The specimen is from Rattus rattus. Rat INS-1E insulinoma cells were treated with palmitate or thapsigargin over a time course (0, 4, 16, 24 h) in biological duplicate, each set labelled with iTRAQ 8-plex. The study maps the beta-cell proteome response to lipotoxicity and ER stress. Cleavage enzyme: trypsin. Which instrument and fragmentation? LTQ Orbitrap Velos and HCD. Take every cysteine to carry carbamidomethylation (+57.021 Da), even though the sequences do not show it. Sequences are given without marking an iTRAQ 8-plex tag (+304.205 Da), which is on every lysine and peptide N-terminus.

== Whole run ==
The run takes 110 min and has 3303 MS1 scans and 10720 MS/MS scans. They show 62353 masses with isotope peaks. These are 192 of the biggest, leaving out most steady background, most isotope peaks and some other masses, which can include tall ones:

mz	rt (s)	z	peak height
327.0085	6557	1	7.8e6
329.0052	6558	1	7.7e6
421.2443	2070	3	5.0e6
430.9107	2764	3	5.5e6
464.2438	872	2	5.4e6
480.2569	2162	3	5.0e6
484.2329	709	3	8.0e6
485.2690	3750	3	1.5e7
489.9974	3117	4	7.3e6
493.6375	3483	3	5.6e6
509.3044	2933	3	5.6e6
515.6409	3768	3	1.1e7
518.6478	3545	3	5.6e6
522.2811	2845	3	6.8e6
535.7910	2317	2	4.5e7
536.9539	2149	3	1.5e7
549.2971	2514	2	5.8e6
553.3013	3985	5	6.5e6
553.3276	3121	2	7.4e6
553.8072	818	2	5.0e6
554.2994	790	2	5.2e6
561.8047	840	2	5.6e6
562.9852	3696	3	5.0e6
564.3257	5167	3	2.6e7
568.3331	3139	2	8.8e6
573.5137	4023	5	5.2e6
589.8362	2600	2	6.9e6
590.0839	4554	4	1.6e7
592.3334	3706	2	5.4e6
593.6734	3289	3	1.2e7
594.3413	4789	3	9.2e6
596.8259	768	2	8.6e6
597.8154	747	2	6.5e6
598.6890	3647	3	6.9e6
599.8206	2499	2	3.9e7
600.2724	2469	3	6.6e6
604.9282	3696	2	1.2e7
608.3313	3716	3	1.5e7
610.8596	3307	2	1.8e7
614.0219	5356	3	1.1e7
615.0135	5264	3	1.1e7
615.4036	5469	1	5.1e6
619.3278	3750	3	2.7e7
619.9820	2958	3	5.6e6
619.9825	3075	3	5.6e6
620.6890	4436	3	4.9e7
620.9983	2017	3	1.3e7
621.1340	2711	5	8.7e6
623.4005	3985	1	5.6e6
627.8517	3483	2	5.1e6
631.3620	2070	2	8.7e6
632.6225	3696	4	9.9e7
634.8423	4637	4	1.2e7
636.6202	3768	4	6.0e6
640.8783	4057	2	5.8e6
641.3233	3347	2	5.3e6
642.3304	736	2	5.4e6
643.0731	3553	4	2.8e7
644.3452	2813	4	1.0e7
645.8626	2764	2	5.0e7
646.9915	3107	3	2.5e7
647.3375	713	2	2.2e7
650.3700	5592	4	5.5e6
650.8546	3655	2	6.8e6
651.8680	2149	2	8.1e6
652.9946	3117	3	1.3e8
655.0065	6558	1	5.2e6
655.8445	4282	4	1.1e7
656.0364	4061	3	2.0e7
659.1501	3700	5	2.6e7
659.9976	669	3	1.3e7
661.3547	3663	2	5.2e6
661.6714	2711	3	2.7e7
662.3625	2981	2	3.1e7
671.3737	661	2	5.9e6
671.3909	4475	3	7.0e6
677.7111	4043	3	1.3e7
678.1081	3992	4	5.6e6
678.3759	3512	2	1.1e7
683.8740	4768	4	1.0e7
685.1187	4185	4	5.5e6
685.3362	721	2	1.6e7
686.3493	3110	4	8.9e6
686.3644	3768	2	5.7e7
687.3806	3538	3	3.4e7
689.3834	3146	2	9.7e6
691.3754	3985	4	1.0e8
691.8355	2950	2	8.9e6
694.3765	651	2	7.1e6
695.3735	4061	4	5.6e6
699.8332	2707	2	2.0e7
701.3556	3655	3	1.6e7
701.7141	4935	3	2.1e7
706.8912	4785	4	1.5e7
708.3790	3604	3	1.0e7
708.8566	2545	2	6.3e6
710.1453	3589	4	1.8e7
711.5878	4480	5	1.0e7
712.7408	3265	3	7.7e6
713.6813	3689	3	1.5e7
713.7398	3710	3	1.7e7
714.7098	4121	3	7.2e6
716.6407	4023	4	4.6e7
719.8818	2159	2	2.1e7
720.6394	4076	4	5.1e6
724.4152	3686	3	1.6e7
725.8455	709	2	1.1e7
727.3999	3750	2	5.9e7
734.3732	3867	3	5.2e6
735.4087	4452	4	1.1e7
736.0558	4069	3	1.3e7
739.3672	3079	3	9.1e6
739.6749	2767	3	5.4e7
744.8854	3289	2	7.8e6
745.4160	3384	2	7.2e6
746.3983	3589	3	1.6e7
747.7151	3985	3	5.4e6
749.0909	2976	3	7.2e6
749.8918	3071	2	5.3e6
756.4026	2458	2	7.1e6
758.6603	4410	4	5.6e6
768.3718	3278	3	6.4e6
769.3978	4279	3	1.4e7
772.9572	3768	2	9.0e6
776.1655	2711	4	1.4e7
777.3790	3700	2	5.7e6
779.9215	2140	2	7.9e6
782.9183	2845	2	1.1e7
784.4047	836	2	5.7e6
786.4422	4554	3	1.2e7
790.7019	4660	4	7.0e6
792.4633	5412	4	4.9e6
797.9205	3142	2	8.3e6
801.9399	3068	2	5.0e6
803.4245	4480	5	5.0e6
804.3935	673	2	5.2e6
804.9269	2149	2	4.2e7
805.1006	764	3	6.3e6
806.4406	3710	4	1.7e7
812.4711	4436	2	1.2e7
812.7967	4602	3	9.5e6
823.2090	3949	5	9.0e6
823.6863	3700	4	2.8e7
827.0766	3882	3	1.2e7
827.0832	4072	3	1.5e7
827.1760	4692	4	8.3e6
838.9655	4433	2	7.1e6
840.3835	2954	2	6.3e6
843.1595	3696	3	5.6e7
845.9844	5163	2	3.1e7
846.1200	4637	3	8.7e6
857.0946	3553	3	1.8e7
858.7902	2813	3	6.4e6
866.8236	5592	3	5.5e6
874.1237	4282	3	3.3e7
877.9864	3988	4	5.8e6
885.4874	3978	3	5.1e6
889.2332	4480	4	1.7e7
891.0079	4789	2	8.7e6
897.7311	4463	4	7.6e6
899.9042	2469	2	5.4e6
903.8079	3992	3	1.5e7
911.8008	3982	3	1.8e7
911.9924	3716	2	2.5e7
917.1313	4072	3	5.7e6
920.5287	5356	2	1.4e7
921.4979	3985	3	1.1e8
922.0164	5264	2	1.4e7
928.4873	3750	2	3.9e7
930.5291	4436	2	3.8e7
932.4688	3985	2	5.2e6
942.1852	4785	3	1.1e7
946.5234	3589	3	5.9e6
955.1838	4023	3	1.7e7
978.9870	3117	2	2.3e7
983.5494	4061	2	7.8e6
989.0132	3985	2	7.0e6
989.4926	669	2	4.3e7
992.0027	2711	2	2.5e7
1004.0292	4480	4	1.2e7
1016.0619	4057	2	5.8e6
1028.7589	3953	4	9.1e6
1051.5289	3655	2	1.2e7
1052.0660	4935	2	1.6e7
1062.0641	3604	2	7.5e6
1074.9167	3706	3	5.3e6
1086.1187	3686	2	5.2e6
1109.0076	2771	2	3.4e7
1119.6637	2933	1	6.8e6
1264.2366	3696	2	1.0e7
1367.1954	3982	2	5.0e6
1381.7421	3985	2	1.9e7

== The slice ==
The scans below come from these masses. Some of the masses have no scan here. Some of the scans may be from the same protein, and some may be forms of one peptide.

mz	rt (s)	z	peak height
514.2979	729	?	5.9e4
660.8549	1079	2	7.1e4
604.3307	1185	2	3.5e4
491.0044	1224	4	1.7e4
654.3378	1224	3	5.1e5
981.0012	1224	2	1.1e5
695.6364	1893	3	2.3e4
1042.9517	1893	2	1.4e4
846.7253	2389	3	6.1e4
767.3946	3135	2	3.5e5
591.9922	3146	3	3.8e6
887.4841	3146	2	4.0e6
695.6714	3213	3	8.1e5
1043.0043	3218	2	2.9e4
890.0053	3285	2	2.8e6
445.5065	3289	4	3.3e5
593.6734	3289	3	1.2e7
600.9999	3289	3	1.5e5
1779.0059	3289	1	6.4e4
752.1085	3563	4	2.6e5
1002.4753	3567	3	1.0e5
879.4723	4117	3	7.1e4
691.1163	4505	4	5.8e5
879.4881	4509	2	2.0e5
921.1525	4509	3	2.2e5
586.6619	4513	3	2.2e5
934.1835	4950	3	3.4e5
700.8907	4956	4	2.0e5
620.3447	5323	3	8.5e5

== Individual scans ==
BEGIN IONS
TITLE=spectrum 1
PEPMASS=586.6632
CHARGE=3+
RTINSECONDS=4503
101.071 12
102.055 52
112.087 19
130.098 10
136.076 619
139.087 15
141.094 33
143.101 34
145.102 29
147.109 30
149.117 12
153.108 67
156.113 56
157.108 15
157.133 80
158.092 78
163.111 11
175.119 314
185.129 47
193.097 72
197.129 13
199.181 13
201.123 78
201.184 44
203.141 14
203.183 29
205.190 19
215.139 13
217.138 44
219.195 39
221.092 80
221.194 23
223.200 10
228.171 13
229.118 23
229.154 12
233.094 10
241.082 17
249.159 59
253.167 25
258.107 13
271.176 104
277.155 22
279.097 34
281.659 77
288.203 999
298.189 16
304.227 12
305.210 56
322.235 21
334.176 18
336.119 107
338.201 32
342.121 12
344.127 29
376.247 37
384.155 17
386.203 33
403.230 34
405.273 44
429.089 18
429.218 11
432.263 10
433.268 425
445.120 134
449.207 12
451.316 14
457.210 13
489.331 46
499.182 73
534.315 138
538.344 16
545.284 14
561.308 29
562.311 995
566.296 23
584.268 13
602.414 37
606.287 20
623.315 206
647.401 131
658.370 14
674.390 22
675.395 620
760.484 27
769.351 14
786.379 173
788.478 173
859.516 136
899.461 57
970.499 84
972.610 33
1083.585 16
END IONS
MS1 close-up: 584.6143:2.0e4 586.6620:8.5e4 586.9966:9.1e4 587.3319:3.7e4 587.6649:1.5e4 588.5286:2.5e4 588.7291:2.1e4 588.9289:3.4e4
Fragment matches:
101.071	imm. Q
102.055	imm. E
112.087	imm. R-NH3
136.076	imm. Y
157.108	y1-H2O
157.133	IA-CO internal
158.092	y1-NH3
175.119	y1
185.129	IA internal
193.097	YG-CO internal
201.123	DI-CO internal
221.092	YG internal
229.118	DI internal
249.159	LY-CO internal
271.176	y2-NH3
277.155	LY internal
279.097	YD internal
288.203	y2
305.210	whole tag
334.176	LYG internal
336.119	GYD internal
384.155	YGY internal
386.203	y3-NH3
403.230	y3
405.273	a1
433.268	b1
449.207	GYDI internal
499.182	YGYD internal
534.315	a2
545.284	b2-NH3
562.311	b2
566.296	y4
606.287	y5-NH3
623.315	y5
647.401	a3
658.370	b3-NH3
675.395	b3
760.484	a4
769.351	y6-NH3
786.379	y6
788.478	b4
859.516	b5
899.461	y7
970.499	y8
972.610	b6
1083.585	y9
ID: QELIALYGYDIR
Reliability: confident
Next best: n/a
Source protein: Protein CASC3 (Casc3, Q8K3X0, Rattus norvegicus)

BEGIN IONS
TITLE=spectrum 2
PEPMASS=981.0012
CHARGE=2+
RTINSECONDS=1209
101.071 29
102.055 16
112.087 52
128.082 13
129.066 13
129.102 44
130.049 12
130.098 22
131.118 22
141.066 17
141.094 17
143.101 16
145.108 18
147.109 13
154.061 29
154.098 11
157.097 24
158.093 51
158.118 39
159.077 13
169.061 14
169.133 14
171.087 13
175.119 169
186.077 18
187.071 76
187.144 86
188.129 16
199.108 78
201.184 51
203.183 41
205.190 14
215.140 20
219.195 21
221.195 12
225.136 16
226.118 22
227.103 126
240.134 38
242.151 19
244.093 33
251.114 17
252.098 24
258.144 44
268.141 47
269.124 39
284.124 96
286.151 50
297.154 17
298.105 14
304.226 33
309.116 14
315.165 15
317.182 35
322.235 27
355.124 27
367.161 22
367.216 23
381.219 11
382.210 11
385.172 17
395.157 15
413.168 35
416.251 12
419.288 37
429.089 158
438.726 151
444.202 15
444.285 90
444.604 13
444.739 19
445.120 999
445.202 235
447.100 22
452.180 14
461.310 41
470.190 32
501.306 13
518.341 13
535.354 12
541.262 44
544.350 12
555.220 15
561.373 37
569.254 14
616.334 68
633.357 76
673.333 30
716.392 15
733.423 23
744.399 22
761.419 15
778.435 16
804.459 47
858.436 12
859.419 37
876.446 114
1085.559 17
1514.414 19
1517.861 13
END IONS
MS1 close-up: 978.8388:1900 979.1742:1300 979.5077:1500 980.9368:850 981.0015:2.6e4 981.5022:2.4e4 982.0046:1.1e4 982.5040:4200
Fragment matches:
101.071	imm. Q
102.055	imm. E
112.087	imm. R-NH3
158.093	y1-NH3
175.119	y1
286.151	y2-NH3
416.251	y3
461.310	b1
501.306	b2-NH3
518.341	b2
616.334	b3-NH3
633.357	b3
673.333	b11 2+
733.423	a5
744.399	b5-NH3
761.419	b5
858.436	b6-H2O
859.419	b6-NH3
876.446	b6
1085.559	y10
ID: RGDGADPEGEGVTLQR
Reliability: confident
Next best: n/a
Source protein: Large neutral amino acids transporter small subunit 1 (Slc7a5, Q63016, Rattus norvegicus)

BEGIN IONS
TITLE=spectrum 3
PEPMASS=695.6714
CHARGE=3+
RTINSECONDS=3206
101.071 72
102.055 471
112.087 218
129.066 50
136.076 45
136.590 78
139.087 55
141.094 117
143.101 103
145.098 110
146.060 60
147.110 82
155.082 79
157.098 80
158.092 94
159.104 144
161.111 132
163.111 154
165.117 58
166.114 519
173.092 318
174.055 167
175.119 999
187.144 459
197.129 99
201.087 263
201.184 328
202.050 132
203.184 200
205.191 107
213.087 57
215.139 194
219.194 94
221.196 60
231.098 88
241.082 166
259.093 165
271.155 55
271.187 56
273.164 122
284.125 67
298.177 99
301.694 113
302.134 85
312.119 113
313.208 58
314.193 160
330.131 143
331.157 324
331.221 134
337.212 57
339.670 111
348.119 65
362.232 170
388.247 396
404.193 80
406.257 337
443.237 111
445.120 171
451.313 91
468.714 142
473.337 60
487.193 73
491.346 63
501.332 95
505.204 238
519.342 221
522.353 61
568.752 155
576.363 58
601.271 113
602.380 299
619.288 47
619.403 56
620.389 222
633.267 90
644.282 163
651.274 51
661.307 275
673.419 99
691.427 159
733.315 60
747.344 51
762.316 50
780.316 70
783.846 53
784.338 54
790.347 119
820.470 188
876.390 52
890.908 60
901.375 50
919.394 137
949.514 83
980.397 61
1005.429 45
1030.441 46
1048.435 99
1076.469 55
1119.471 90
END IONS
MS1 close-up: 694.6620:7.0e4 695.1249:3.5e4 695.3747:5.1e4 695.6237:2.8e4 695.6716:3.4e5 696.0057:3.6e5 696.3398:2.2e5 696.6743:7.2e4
Fragment matches:
102.055	imm. E
112.087	imm. R-NH3
158.092	y1-NH3
166.114	y2 2+
175.119	y1
284.125	TAE-H2O internal
302.134	TAE internal
312.119	AEE-H2O internal
313.208	y2-H2O
314.193	y2-NH3
330.131	AEE internal
331.157	y4-NH3 2+
331.221	y2
339.670	y4 2+
404.193	y5 2+
406.257	b1
443.237	y3-NH3
468.714	y6 2+
491.346	a2
501.332	b2-H2O
519.342	b2
568.752	y8 2+
602.380	b3-H2O
620.389	b3
633.267	y9 2+
661.307	y4-NH3
673.419	b4-H2O
691.427	b4
733.315	y11 2+
783.846	y12 2+
784.338	y12 2+ iso1
790.347	y5-NH3
820.470	b5
919.394	y6-NH3
949.514	b6
1048.435	y7-NH3
1119.471	y8-NH3
ID: TLTAEEAEEEW(diox)ERR
Reliability: probable
Next best: n/a
Source protein: General transcription factor IIF subunit 1 (Gtf2f1, Q6AY96, Rattus norvegicus)

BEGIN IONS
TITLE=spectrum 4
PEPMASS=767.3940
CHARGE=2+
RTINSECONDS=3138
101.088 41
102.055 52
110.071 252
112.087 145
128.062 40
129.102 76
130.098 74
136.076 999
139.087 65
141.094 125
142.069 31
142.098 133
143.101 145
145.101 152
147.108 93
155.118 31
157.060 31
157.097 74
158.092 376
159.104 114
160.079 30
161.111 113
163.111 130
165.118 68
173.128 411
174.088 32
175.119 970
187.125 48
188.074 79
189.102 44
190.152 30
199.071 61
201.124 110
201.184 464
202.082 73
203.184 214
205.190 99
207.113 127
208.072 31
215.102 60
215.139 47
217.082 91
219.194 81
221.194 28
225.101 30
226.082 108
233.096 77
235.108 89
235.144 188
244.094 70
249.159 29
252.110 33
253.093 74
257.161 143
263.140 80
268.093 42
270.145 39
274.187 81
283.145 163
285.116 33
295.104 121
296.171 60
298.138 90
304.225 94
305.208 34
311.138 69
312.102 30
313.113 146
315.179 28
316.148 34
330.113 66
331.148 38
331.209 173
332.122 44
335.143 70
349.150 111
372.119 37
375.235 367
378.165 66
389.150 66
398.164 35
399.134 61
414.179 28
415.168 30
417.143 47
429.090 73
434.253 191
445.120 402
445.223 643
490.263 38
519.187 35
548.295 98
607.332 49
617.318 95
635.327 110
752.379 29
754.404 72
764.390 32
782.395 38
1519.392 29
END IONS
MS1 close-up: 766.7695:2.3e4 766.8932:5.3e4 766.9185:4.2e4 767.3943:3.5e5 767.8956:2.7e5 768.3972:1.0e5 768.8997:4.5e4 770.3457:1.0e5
Fragment matches:
102.055	imm. E
112.087	imm. R-NH3
136.076	imm. Y
158.092	y1-NH3
175.119	y1
257.161	y2-NH3
274.187	y2
298.138	VDT-H2O internal
305.208	whole tag
316.148	VDT internal
349.150	NSF internal
375.235	y3
378.165	YVD internal
398.164	SFY internal
434.253	b1
490.263	y4
548.295	b2
607.332	a3
617.318	b3-H2O
635.327	b3
752.379	y6
754.404	a4
764.390	b4-H2O
782.395	b4
ID: ENSFYVDTVR
Reliability: confident
Next best: n/a
Source protein: DNA polymerase epsilon catalytic subunit (Pole, D3Z8X4, Rattus norvegicus)

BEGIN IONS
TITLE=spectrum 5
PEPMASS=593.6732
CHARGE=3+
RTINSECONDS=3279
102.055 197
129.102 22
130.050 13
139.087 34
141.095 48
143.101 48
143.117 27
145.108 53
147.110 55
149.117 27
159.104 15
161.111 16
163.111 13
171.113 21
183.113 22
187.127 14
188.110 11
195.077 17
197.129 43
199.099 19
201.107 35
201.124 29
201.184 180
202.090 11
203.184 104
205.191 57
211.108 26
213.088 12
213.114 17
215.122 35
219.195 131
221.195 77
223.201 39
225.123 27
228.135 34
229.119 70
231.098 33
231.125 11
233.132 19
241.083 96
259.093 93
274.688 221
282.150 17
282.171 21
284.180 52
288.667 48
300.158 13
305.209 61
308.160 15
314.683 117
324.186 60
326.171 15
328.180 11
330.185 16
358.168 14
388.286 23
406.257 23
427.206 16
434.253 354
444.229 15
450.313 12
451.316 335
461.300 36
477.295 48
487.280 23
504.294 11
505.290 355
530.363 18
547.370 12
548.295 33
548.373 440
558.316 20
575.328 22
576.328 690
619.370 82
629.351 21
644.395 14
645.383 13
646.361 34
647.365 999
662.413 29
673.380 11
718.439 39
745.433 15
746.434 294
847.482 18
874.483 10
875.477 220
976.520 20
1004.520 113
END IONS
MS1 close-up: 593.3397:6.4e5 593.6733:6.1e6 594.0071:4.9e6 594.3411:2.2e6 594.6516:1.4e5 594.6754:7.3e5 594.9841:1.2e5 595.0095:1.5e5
Fragment matches:
102.055	imm. E
143.117	AV-CO internal
171.113	AV internal
201.124	VE-CO internal
211.108	VE-H2O internal
228.135	LN internal
229.119	VE internal
231.098	EE-CO internal
241.083	EE-H2O internal
259.093	EE internal
274.688	y2 2+
300.158	AVE internal
305.209	whole tag
406.257	a1
434.253	b1
451.316	y1
477.295	a2
487.280	b2-H2O
505.290	b2
530.363	y2-H2O
548.373	y2
558.316	b3-H2O
576.328	b3
619.370	a4
629.351	b4-H2O
644.395	y3-H2O
645.383	y3-NH3
647.365	b4
662.413	y3
673.380	y10 2+
718.439	a5
746.434	b5
847.482	a6
875.477	b6
976.520	a7
1004.520	b7
ID: EAAAVEELNPK
Reliability: confident
Next best: n/a
Source protein: Nucleosome assembly protein 1-like 4 (Nap1l4, Q5U2Z3, Rattus norvegicus)

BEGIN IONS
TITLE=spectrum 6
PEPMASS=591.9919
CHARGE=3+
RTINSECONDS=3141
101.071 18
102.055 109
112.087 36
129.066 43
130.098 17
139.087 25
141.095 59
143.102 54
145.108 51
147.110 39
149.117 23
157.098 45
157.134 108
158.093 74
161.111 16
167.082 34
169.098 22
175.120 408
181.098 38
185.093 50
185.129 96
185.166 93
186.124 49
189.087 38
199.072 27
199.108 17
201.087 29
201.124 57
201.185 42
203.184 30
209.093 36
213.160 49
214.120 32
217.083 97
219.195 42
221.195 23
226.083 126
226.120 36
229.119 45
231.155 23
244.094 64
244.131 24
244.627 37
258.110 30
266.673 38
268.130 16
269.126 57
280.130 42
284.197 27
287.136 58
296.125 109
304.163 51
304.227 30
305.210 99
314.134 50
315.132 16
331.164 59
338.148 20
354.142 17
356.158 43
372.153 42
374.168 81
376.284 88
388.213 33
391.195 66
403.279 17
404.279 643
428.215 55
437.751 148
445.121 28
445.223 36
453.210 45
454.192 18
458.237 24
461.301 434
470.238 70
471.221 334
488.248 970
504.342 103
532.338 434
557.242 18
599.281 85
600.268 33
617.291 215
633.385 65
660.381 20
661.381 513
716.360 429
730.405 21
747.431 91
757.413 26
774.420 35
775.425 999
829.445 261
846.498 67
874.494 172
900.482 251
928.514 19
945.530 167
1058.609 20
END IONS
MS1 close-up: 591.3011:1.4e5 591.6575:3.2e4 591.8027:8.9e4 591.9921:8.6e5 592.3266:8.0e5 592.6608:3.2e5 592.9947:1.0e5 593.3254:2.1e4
Fragment matches:
101.071	GA-CO internal
102.055	imm. E
112.087	imm. R-NH3
129.066	GA internal
157.098	PS-CO internal
157.134	AI-CO internal
158.093	y1-NH3
167.082	PS-H2O internal
175.120	y1
185.093	PS internal
185.129	AI internal
185.166	IV-CO internal
186.124	NV-CO internal
189.087	SE-CO internal
199.072	SE-H2O internal
201.087	AE internal
201.124	VE-CO internal
213.160	IV internal
214.120	NV internal
217.083	SE internal
226.083	EN-H2O internal
229.119	VE internal
244.094	EN internal
244.627	y4 2+
258.110	GAE internal
284.197	VAI internal
287.136	y2-NH3
296.125	EPS-H2O internal
304.163	y2
305.210	whole tag
314.134	EPS internal
315.132	AEN internal
372.153	GAEN internal
374.168	y3-NH3
376.284	a1
391.195	y3
404.279	b1
461.301	b2
470.238	y4-H2O
471.221	y4-NH3
488.248	y4
504.342	a3
532.338	b3
599.281	y5-H2O
600.268	y5-NH3
617.291	y5
633.385	a4
661.381	b4
716.360	y6
747.431	a5
757.413	b5-H2O
775.425	b5
829.445	y7
846.498	a6
874.494	b6
900.482	y8
928.514	b7-NH3
945.530	b7
1058.609	b8
ID: VGAENVAIVEPSER
Reliability: confident
Next best: n/a
Source protein: Sulfide:quinone oxidoreductase, mitochondrial (Sqor, A0A9K3Y7D1, Rattus norvegicus)

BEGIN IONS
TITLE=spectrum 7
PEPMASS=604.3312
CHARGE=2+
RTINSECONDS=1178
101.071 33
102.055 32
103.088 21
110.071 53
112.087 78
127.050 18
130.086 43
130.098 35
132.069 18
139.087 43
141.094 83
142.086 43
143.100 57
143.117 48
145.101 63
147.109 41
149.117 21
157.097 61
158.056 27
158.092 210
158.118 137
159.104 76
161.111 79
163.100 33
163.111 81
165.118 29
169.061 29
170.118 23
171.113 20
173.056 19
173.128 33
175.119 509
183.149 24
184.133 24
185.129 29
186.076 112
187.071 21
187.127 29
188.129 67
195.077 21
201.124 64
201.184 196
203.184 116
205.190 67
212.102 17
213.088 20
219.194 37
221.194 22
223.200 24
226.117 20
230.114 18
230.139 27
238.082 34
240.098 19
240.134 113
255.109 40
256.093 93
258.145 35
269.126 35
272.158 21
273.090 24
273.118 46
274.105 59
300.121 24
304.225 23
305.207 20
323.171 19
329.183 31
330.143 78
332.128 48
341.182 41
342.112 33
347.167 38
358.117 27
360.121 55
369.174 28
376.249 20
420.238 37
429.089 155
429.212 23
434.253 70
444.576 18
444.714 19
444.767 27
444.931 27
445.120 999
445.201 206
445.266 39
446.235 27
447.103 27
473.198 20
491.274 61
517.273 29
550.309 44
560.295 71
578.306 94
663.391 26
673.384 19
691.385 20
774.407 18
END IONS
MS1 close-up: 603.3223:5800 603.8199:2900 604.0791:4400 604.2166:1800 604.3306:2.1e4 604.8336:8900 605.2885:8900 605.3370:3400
Fragment matches:
102.055	imm. E
112.087	imm. R-NH3
158.092	y1-NH3
175.119	y1
240.134	GSL-H2O internal
258.145	GSL internal
272.158	SLA internal
273.118	y2-NH3
305.207	whole tag
329.183	GSLA internal
330.143	y3-NH3
347.167	y3
429.212	y4-NH3
434.253	b1
446.235	y4
491.274	b2
517.273	y5
550.309	a3
560.295	b3-H2O
578.306	b3
663.391	a4
673.384	b4-H2O
691.385	b4
774.407	y8
ID: EGSLAVGDR
Reliability: confident
Next best: n/a
Source protein: Disks large homolog 5 (Dlg5, A0A8I6GLX4, Rattus norvegicus)

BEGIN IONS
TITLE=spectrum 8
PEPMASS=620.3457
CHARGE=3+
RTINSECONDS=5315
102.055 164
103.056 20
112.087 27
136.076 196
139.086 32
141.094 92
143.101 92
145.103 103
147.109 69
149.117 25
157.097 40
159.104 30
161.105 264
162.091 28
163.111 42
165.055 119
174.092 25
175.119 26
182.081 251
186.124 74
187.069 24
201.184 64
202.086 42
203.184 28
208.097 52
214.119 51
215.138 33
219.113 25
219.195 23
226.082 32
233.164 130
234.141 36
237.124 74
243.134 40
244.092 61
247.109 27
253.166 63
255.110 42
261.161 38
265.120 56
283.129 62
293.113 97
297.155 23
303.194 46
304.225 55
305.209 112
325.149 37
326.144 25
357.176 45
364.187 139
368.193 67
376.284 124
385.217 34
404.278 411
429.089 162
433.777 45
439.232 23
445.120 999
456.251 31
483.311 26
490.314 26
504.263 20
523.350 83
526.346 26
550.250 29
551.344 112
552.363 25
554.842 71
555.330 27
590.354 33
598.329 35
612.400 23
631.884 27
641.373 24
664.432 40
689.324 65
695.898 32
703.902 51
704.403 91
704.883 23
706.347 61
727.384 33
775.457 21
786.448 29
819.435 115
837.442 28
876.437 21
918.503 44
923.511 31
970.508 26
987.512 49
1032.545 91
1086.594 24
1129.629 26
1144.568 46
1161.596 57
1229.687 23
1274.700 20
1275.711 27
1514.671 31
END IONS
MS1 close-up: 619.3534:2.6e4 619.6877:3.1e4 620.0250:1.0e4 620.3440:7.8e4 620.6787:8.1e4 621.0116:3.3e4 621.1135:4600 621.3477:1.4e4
Fragment matches: -
ID: unassigned

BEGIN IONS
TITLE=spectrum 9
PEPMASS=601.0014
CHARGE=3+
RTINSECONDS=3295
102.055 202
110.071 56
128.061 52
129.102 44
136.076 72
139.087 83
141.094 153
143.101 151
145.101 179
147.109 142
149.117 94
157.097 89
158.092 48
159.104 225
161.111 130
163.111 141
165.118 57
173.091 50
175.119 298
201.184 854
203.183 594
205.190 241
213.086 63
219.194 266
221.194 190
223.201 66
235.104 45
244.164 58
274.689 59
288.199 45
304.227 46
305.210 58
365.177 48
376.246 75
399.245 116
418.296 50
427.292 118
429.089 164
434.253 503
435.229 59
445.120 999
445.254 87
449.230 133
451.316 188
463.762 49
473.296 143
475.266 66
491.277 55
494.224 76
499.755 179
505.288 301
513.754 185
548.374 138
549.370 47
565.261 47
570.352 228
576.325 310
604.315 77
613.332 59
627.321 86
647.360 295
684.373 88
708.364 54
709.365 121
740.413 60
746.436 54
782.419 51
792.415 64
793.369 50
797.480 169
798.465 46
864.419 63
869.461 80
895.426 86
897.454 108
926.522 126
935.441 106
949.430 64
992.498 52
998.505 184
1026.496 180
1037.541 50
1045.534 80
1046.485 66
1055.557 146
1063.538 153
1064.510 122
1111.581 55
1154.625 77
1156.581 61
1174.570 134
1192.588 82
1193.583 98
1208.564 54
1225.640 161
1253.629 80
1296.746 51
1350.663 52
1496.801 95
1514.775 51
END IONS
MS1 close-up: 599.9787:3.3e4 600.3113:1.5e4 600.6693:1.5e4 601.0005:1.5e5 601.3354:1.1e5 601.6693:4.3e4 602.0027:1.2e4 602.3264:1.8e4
Fragment matches: -
ID: not identified

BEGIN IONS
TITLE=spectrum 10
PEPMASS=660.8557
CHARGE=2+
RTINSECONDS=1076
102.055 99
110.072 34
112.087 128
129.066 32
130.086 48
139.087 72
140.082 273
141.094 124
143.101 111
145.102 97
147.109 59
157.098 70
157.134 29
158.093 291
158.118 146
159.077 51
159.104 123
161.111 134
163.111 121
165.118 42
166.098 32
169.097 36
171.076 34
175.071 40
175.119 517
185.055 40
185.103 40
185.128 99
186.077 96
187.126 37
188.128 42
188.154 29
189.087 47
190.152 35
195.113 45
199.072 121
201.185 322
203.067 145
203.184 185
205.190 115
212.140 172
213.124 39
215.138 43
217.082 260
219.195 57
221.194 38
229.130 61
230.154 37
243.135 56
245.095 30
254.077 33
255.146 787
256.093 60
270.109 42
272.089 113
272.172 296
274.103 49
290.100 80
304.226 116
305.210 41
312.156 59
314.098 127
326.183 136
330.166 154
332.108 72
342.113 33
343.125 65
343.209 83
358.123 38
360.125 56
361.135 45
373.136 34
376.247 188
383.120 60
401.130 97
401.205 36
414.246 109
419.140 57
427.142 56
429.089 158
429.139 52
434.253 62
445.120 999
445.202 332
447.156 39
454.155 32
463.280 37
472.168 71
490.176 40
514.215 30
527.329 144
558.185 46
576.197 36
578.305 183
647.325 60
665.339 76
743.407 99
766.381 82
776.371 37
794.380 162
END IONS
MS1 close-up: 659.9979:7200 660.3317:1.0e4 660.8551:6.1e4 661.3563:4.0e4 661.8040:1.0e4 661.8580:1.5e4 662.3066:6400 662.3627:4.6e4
Fragment matches:
102.055	imm. E
112.087	imm. R-NH3
158.093	y1-NH3
175.119	y1
255.146	y2-NH3
272.089	SDS-H2O internal
272.172	y2
290.100	SDS internal
305.210	whole tag
312.156	SEL-H2O internal
314.098	DSE-H2O internal
326.183	y3-NH3
330.166	SEL internal
332.108	DSE internal
343.209	y3
376.247	b1
401.205	SELA internal
414.246	y4
419.140	SDSE internal
463.280	b2
527.329	y5
578.305	b3
647.325	b4-H2O
665.339	b4
743.407	y7
766.381	a5
776.371	b5-H2O
794.380	b5
ID: ASDSELAAPR
Reliability: confident
Next best: n/a
Source protein: C2 calcium-dependent domain containing 4B (C2cd4b, A0A8I6A9N9, Rattus norvegicus)

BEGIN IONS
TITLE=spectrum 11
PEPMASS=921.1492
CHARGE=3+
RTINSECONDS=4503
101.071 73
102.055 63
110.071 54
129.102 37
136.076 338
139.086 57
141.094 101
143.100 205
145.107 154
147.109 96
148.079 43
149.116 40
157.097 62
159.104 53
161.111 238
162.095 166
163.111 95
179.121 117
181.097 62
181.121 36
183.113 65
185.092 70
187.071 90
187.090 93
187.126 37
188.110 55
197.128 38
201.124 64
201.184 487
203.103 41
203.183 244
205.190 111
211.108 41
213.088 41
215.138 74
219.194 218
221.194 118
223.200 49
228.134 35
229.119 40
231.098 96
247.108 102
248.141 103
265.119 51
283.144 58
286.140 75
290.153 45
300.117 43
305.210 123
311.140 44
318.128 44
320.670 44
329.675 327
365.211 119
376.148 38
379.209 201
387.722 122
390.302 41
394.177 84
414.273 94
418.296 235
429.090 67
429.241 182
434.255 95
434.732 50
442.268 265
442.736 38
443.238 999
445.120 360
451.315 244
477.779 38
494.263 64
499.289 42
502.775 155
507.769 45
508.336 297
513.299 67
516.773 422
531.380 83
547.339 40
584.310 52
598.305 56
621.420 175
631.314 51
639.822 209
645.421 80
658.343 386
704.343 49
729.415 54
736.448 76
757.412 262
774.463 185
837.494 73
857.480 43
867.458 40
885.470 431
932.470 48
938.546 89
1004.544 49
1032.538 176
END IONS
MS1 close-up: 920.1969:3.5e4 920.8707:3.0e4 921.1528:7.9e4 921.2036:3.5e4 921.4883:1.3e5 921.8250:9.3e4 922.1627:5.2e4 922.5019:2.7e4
Fragment matches:
101.071	imm. Q
102.055	imm. E
110.071	imm. H
129.102	VG-CO internal
136.076	imm. Y
157.097	VG internal
185.092	TT-H2O internal
187.071	GE internal
197.128	IT-H2O internal
201.124	EV-CO internal
203.103	TT internal
211.108	EV-H2O internal
213.088	TE-H2O internal
215.138	IT internal
228.134	VQ internal
229.119	EV internal
231.098	TE internal
247.108	YT-H2O internal
265.119	YT internal
283.144	FY-CO internal
286.140	EVG internal
300.117	TTD-H2O internal
305.210	whole tag
311.140	FY internal
318.128	TTD internal
320.670	b3-H2O 2+
329.675	b3 2+
379.209	b4 2+
414.273	a1
442.268	b1
443.238	b5 2+
451.315	y1
507.769	b6-H2O 2+
508.336	y2
516.773	b6 2+
598.305	b7 2+
621.420	y3
639.822	b8-H2O 2+
658.343	b3
704.343	b9-H2O 2+
729.415	a4
736.448	y4
757.412	b4
837.494	y5
857.480	a5
867.458	b5-H2O
885.470	b5
938.546	y6
1004.544	a6
1032.538	b6
ID: HTDVQFYTEVGEITTDLGK
Reliability: confident
Next best: n/a
Source protein: FACT complex subunit (Supt16h, D4A4J0, Rattus norvegicus)

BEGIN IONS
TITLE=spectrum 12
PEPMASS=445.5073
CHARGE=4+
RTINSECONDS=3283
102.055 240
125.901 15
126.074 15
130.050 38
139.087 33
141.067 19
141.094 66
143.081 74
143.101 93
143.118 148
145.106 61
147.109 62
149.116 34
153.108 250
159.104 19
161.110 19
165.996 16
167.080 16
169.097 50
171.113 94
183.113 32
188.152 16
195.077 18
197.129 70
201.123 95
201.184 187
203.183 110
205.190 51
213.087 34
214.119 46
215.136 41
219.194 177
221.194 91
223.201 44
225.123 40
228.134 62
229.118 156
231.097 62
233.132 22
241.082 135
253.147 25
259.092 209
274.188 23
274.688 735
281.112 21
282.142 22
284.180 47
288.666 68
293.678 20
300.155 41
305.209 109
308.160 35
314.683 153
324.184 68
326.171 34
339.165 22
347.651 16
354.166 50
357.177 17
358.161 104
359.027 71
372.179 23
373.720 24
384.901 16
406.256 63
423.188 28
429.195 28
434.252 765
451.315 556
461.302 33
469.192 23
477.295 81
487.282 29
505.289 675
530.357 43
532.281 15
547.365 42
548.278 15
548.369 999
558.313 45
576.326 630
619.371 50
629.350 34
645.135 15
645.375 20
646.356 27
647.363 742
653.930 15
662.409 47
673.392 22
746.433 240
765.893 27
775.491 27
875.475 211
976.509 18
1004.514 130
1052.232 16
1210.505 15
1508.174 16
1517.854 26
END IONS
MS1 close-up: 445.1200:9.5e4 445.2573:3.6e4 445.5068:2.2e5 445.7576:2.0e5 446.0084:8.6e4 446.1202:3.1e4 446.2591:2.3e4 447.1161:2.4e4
The same neutral mass as scan 5, at another charge and at about the same time. The peaks in common include that scan's b4, b5, b6, b7, y1, y2, y2 2+ and y3.
Fragment matches:
102.055	imm. E
143.081	AA internal
143.118	AV-CO internal
171.113	AV internal
201.123	VE-CO internal
214.119	AAA internal
228.134	LN internal
229.118	VE internal
231.097	EE-CO internal
241.082	EE-H2O internal
259.092	EE internal
274.688	y2 2+
282.142	AVE-H2O internal
300.155	AVE internal
305.209	whole tag
339.165	ELN-H2O internal
354.166	EEL-H2O internal
357.177	ELN internal
358.161	VEE internal
372.179	EEL internal
406.256	a1
429.195	AVEE internal
434.252	b1
451.315	y1
477.295	a2
487.282	b2-H2O
505.289	b2
530.357	y2-H2O
548.369	y2
558.313	b3-H2O
576.326	b3
619.371	a4
629.350	b4-H2O
647.363	b4
662.409	y3
746.433	b5
775.491	y4
875.475	b6
976.509	a7
1004.514	b7
ID: EAAAVEELNPK
Reliability: confident
Next best: n/a
Source protein: Nucleosome assembly protein 1-like 4 (Nap1l4, Q5U2Z3, Rattus norvegicus)

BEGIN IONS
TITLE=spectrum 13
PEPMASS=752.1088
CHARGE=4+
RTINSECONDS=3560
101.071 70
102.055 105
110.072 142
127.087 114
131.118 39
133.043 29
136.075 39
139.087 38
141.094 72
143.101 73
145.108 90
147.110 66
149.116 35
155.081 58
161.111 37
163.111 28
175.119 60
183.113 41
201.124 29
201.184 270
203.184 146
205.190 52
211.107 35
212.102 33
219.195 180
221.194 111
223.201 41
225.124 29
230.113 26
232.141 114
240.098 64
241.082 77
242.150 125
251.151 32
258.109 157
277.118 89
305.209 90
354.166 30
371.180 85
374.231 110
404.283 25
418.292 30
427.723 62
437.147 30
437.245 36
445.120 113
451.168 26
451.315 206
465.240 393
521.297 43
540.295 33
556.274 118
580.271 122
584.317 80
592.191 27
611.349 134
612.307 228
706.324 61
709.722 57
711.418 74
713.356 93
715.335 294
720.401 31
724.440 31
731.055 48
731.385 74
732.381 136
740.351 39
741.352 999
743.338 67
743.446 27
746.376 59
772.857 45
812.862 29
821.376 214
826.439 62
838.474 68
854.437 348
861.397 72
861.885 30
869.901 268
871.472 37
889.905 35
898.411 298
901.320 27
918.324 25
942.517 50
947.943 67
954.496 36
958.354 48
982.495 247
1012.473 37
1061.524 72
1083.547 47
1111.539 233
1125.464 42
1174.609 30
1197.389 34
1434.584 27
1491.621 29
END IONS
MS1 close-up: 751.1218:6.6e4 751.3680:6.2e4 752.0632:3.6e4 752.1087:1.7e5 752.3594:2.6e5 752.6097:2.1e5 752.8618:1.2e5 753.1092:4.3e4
Fragment matches:
101.071	imm. Q
102.055	imm. E
127.087	GP-CO internal
133.043	imm. C(cam)
155.081	GP internal
230.113	QE-CO internal
240.098	QE-H2O internal
242.150	LQ internal
258.109	QE internal
277.118	FE internal
305.209	whole tag
437.245	a1
451.315	y1
465.240	b1
580.271	y11 3+
584.317	a2
592.191	DCRC internal
611.349	y2
612.307	b2
706.324	y8-H2O 2+
713.356	a3
715.335	y8 2+
741.352	b3
772.857	y9 2+
812.862	y10-NH3 2+
821.376	y10 2+
826.439	a4
838.474	y4
854.437	b4
869.901	y11 2+
889.905	y12-NH3 2+
898.411	y12 2+
947.943	y13 2+
954.496	a5
982.495	b5
1012.473	y14 2+
1083.547	a6
1111.539	b6
ID: CFELQEVGPPDCRCDNLCK
Reliability: confident
Next best: n/a
Source protein: Autotaxin (Enpp2, Q64610, Rattus norvegicus)

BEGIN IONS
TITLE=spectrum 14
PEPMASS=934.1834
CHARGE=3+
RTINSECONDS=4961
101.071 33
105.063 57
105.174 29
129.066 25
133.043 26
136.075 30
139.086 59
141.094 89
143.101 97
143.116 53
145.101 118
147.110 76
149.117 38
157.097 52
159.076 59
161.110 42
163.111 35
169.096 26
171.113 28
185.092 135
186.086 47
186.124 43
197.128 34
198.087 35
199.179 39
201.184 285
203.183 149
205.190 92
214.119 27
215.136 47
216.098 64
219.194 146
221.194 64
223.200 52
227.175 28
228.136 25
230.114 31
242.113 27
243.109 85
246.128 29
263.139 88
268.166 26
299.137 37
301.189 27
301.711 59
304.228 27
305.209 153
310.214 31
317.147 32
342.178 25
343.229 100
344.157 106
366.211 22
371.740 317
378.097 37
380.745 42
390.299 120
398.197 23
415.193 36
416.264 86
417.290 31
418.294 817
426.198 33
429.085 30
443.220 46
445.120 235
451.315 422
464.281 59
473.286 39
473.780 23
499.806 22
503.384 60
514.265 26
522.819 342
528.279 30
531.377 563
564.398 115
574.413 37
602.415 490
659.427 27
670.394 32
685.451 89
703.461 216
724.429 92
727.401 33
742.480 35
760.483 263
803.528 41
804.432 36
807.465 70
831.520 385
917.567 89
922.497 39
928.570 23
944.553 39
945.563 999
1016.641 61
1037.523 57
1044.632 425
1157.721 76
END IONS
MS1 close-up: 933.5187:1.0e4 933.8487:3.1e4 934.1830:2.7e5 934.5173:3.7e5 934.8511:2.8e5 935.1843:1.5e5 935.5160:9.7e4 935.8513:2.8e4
Fragment matches:
101.071	GA-CO internal
129.066	GA internal
133.043	imm. C(cam)
143.116	GI-CO internal
159.076	TG internal
171.113	GI internal
186.086	AN internal
186.124	NV-CO internal
197.128	LT-H2O internal
198.087	TGG-H2O internal
199.179	IL-CO internal
214.119	NV internal
215.136	LT internal
216.098	TGG internal
227.175	IL internal
228.136	GGI internal
230.114	ATG internal
243.109	GAN internal
305.209	whole tag
317.147	TTGG internal
342.178	GANV internal
344.157	TGAN internal
378.097	DDM(ox) internal
390.299	a1
418.294	b1
451.315	y1
503.384	a2
531.377	b2
564.398	y2
602.415	b3
685.451	b4-H2O
703.461	b4
724.429	y3
760.483	b5
803.528	a6
807.465	y4-CH4SO
831.520	b6
917.567	a7
922.497	y5-CH4SO
945.563	b7
1016.641	a8
1037.523	y6-CH4SO
1044.632	b8
1157.721	b9
ID: ILATGANVILTTGGIDDM(ox)CLK
Reliability: confident
Next best: n/a
Source protein: T-complex protein 1 subunit alpha (Tcp1, P28480, Rattus norvegicus)

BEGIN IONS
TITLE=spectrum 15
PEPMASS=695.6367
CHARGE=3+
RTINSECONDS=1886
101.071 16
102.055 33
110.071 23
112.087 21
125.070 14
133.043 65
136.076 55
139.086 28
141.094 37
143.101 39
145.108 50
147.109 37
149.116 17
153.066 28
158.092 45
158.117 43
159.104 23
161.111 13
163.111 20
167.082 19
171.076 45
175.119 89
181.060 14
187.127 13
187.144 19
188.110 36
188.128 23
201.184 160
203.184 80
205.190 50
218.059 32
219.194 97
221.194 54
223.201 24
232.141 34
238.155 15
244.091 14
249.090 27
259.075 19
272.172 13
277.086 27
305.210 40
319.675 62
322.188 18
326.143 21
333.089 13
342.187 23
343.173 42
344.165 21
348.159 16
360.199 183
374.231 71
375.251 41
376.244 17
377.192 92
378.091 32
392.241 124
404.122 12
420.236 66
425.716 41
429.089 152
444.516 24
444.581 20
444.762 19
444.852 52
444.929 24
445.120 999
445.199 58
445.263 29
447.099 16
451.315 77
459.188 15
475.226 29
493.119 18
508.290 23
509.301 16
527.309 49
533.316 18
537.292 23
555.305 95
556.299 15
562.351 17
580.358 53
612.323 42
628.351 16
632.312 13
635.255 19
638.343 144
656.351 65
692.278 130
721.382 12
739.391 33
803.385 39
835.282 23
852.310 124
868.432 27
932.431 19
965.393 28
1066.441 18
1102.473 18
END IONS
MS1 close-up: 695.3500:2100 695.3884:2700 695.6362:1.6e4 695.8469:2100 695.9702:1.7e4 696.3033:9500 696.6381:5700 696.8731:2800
Fragment matches:
101.071	imm. Q
102.055	imm. E
112.087	imm. R-NH3
133.043	imm. C(cam)
136.076	imm. Y
158.092	y1-NH3
175.119	y1
232.141	y2
305.210	whole tag
333.089	GCD internal
342.187	y3-H2O
343.173	y3-NH3
360.199	y3
378.091	CGC internal
392.241	b1
404.122	CDQ internal
475.226	y4
493.119	CGCD internal
527.309	a2
537.292	b2-H2O
555.305	b2
556.299	b2 iso1
635.255	y5
638.343	b3-H2O
656.351	b3
692.278	y6
739.391	b4-CH4SO
803.385	b4
835.282	y7-NH3
852.310	y7
868.432	b5-CH4SO
932.431	b5
965.393	y8
1066.441	y9
ID: SYTM(ox)ESTLCGCDQGR
Reliability: confident
Next best: n/a
Source protein: Cytosolic carboxypeptidase 1 (Agtpbp1, A6KAI4, Rattus norvegicus)

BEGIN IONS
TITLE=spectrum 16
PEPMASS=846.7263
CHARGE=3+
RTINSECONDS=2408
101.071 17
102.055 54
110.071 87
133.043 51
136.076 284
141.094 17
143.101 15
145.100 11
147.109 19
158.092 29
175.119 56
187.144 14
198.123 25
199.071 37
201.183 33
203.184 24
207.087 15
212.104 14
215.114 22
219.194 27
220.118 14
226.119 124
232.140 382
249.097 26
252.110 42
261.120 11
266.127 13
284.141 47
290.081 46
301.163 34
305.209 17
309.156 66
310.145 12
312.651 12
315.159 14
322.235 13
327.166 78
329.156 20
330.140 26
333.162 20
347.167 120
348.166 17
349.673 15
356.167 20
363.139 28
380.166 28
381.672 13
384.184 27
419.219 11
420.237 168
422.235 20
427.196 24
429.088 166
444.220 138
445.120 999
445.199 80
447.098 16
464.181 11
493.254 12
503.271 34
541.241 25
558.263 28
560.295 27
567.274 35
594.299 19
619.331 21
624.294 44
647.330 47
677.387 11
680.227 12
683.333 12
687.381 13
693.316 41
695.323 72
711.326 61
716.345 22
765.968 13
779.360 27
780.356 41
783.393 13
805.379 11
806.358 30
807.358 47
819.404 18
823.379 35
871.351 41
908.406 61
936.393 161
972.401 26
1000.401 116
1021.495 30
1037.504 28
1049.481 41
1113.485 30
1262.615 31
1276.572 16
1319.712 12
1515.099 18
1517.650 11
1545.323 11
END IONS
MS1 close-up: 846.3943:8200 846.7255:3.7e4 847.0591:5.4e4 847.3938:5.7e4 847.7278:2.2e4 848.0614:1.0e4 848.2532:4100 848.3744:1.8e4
Fragment matches:
101.071	imm. Q
102.055	imm. E
110.071	imm. H
133.043	imm. C(cam)
136.076	imm. Y
158.092	y1-NH3
175.119	y1
215.114	y2-NH3
232.140	y2
305.209	whole tag
309.156	PQT-H2O internal
327.166	PQT internal
329.156	y3-H2O
330.140	y3-NH3
347.167	y3
348.166	y6 2+
380.166	QHN internal
420.237	b1
427.196	y4-NH3
444.220	y4
464.181	HNPN(deam) internal
493.254	IQHN internal
503.271	b2-CH4SO
541.241	y5-NH3
558.263	y5
560.295	b3-CH4SO
567.274	b2
624.294	b3
647.330	b4-CH4SO
683.333	a4
693.316	b4-H2O
695.323	y6
711.326	b4
806.358	y7-NH3
807.358	b5-CH4SO
823.379	y7
871.351	b5
936.393	b6-CH4SO
972.401	a6
1000.401	b6
1037.504	y9
1049.481	b7-CH4SO
1113.485	b7
1262.615	y11
ID: DM(ox)GSCEIYPQTIQHNPN(deam)GR
Reliability: confident
Next best: n/a
Source protein: Coatomer subunit beta' (Copb2, O35142, Rattus norvegicus)

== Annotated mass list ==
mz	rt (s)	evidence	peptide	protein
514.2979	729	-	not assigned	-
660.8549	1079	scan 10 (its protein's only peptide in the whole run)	ASDSELAAPR	C2cd4b (rests on one peptide)
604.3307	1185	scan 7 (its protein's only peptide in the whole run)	EGSLAVGDR	Dlg5 (rests on one peptide)
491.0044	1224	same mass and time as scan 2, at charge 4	RGDGADPEGEGVTLQR	Slc7a5
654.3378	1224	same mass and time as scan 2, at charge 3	RGDGADPEGEGVTLQR	Slc7a5
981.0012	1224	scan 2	RGDGADPEGEGVTLQR	Slc7a5
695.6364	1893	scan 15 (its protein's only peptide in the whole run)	SYTM(ox)ESTLCGCDQGR	Agtpbp1 (rests on one peptide)
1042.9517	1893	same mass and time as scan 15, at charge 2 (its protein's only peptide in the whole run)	SYTM(ox)ESTLCGCDQGR	Agtpbp1 (rests on one peptide)
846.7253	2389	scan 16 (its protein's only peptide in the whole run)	DM(ox)GSCEIYPQTIQHNPN(deam)GR	Copb2 (rests on one peptide)
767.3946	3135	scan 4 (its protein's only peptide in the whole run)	ENSFYVDTVR	Pole (rests on one peptide)
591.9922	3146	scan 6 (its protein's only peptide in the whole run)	VGAENVAIVEPSER	Sqor (rests on one peptide)
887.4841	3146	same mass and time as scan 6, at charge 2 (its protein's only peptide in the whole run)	VGAENVAIVEPSER	Sqor (rests on one peptide)
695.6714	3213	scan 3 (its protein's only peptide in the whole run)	TLTAEEAEEEW(diox)ERR	Gtf2f1 (rests on one peptide)
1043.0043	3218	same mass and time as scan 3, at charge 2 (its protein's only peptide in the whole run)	TLTAEEAEEEW(diox)ERR	Gtf2f1 (rests on one peptide)
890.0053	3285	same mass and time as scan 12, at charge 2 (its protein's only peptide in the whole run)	EAAAVEELNPK	Nap1l4 (rests on one peptide)
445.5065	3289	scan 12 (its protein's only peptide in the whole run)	EAAAVEELNPK	Nap1l4 (rests on one peptide)
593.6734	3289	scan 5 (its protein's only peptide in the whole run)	EAAAVEELNPK	Nap1l4 (rests on one peptide)
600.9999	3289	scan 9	not assigned	-
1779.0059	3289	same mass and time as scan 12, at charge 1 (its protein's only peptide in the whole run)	EAAAVEELNPK	Nap1l4 (rests on one peptide)
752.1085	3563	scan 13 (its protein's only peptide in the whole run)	CFELQEVGPPDCRCDNLCK	Enpp2 (rests on one peptide)
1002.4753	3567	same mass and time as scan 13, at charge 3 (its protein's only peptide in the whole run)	CFELQEVGPPDCRCDNLCK	Enpp2 (rests on one peptide)
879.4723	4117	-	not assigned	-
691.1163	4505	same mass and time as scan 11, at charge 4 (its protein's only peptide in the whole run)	HTDVQFYTEVGEITTDLGK	Supt16h (rests on one peptide)
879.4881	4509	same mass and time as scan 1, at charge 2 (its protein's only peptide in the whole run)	QELIALYGYDIR	Casc3 (rests on one peptide)
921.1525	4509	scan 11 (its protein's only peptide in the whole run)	HTDVQFYTEVGEITTDLGK	Supt16h (rests on one peptide)
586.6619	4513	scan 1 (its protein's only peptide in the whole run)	QELIALYGYDIR	Casc3 (rests on one peptide)
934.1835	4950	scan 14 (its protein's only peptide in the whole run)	ILATGANVILTTGGIDDM(ox)CLK	Tcp1 (rests on one peptide)
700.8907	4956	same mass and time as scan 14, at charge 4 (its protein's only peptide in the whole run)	ILATGANVILTTGGIDDM(ox)CLK	Tcp1 (rests on one peptide)
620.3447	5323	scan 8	not assigned	-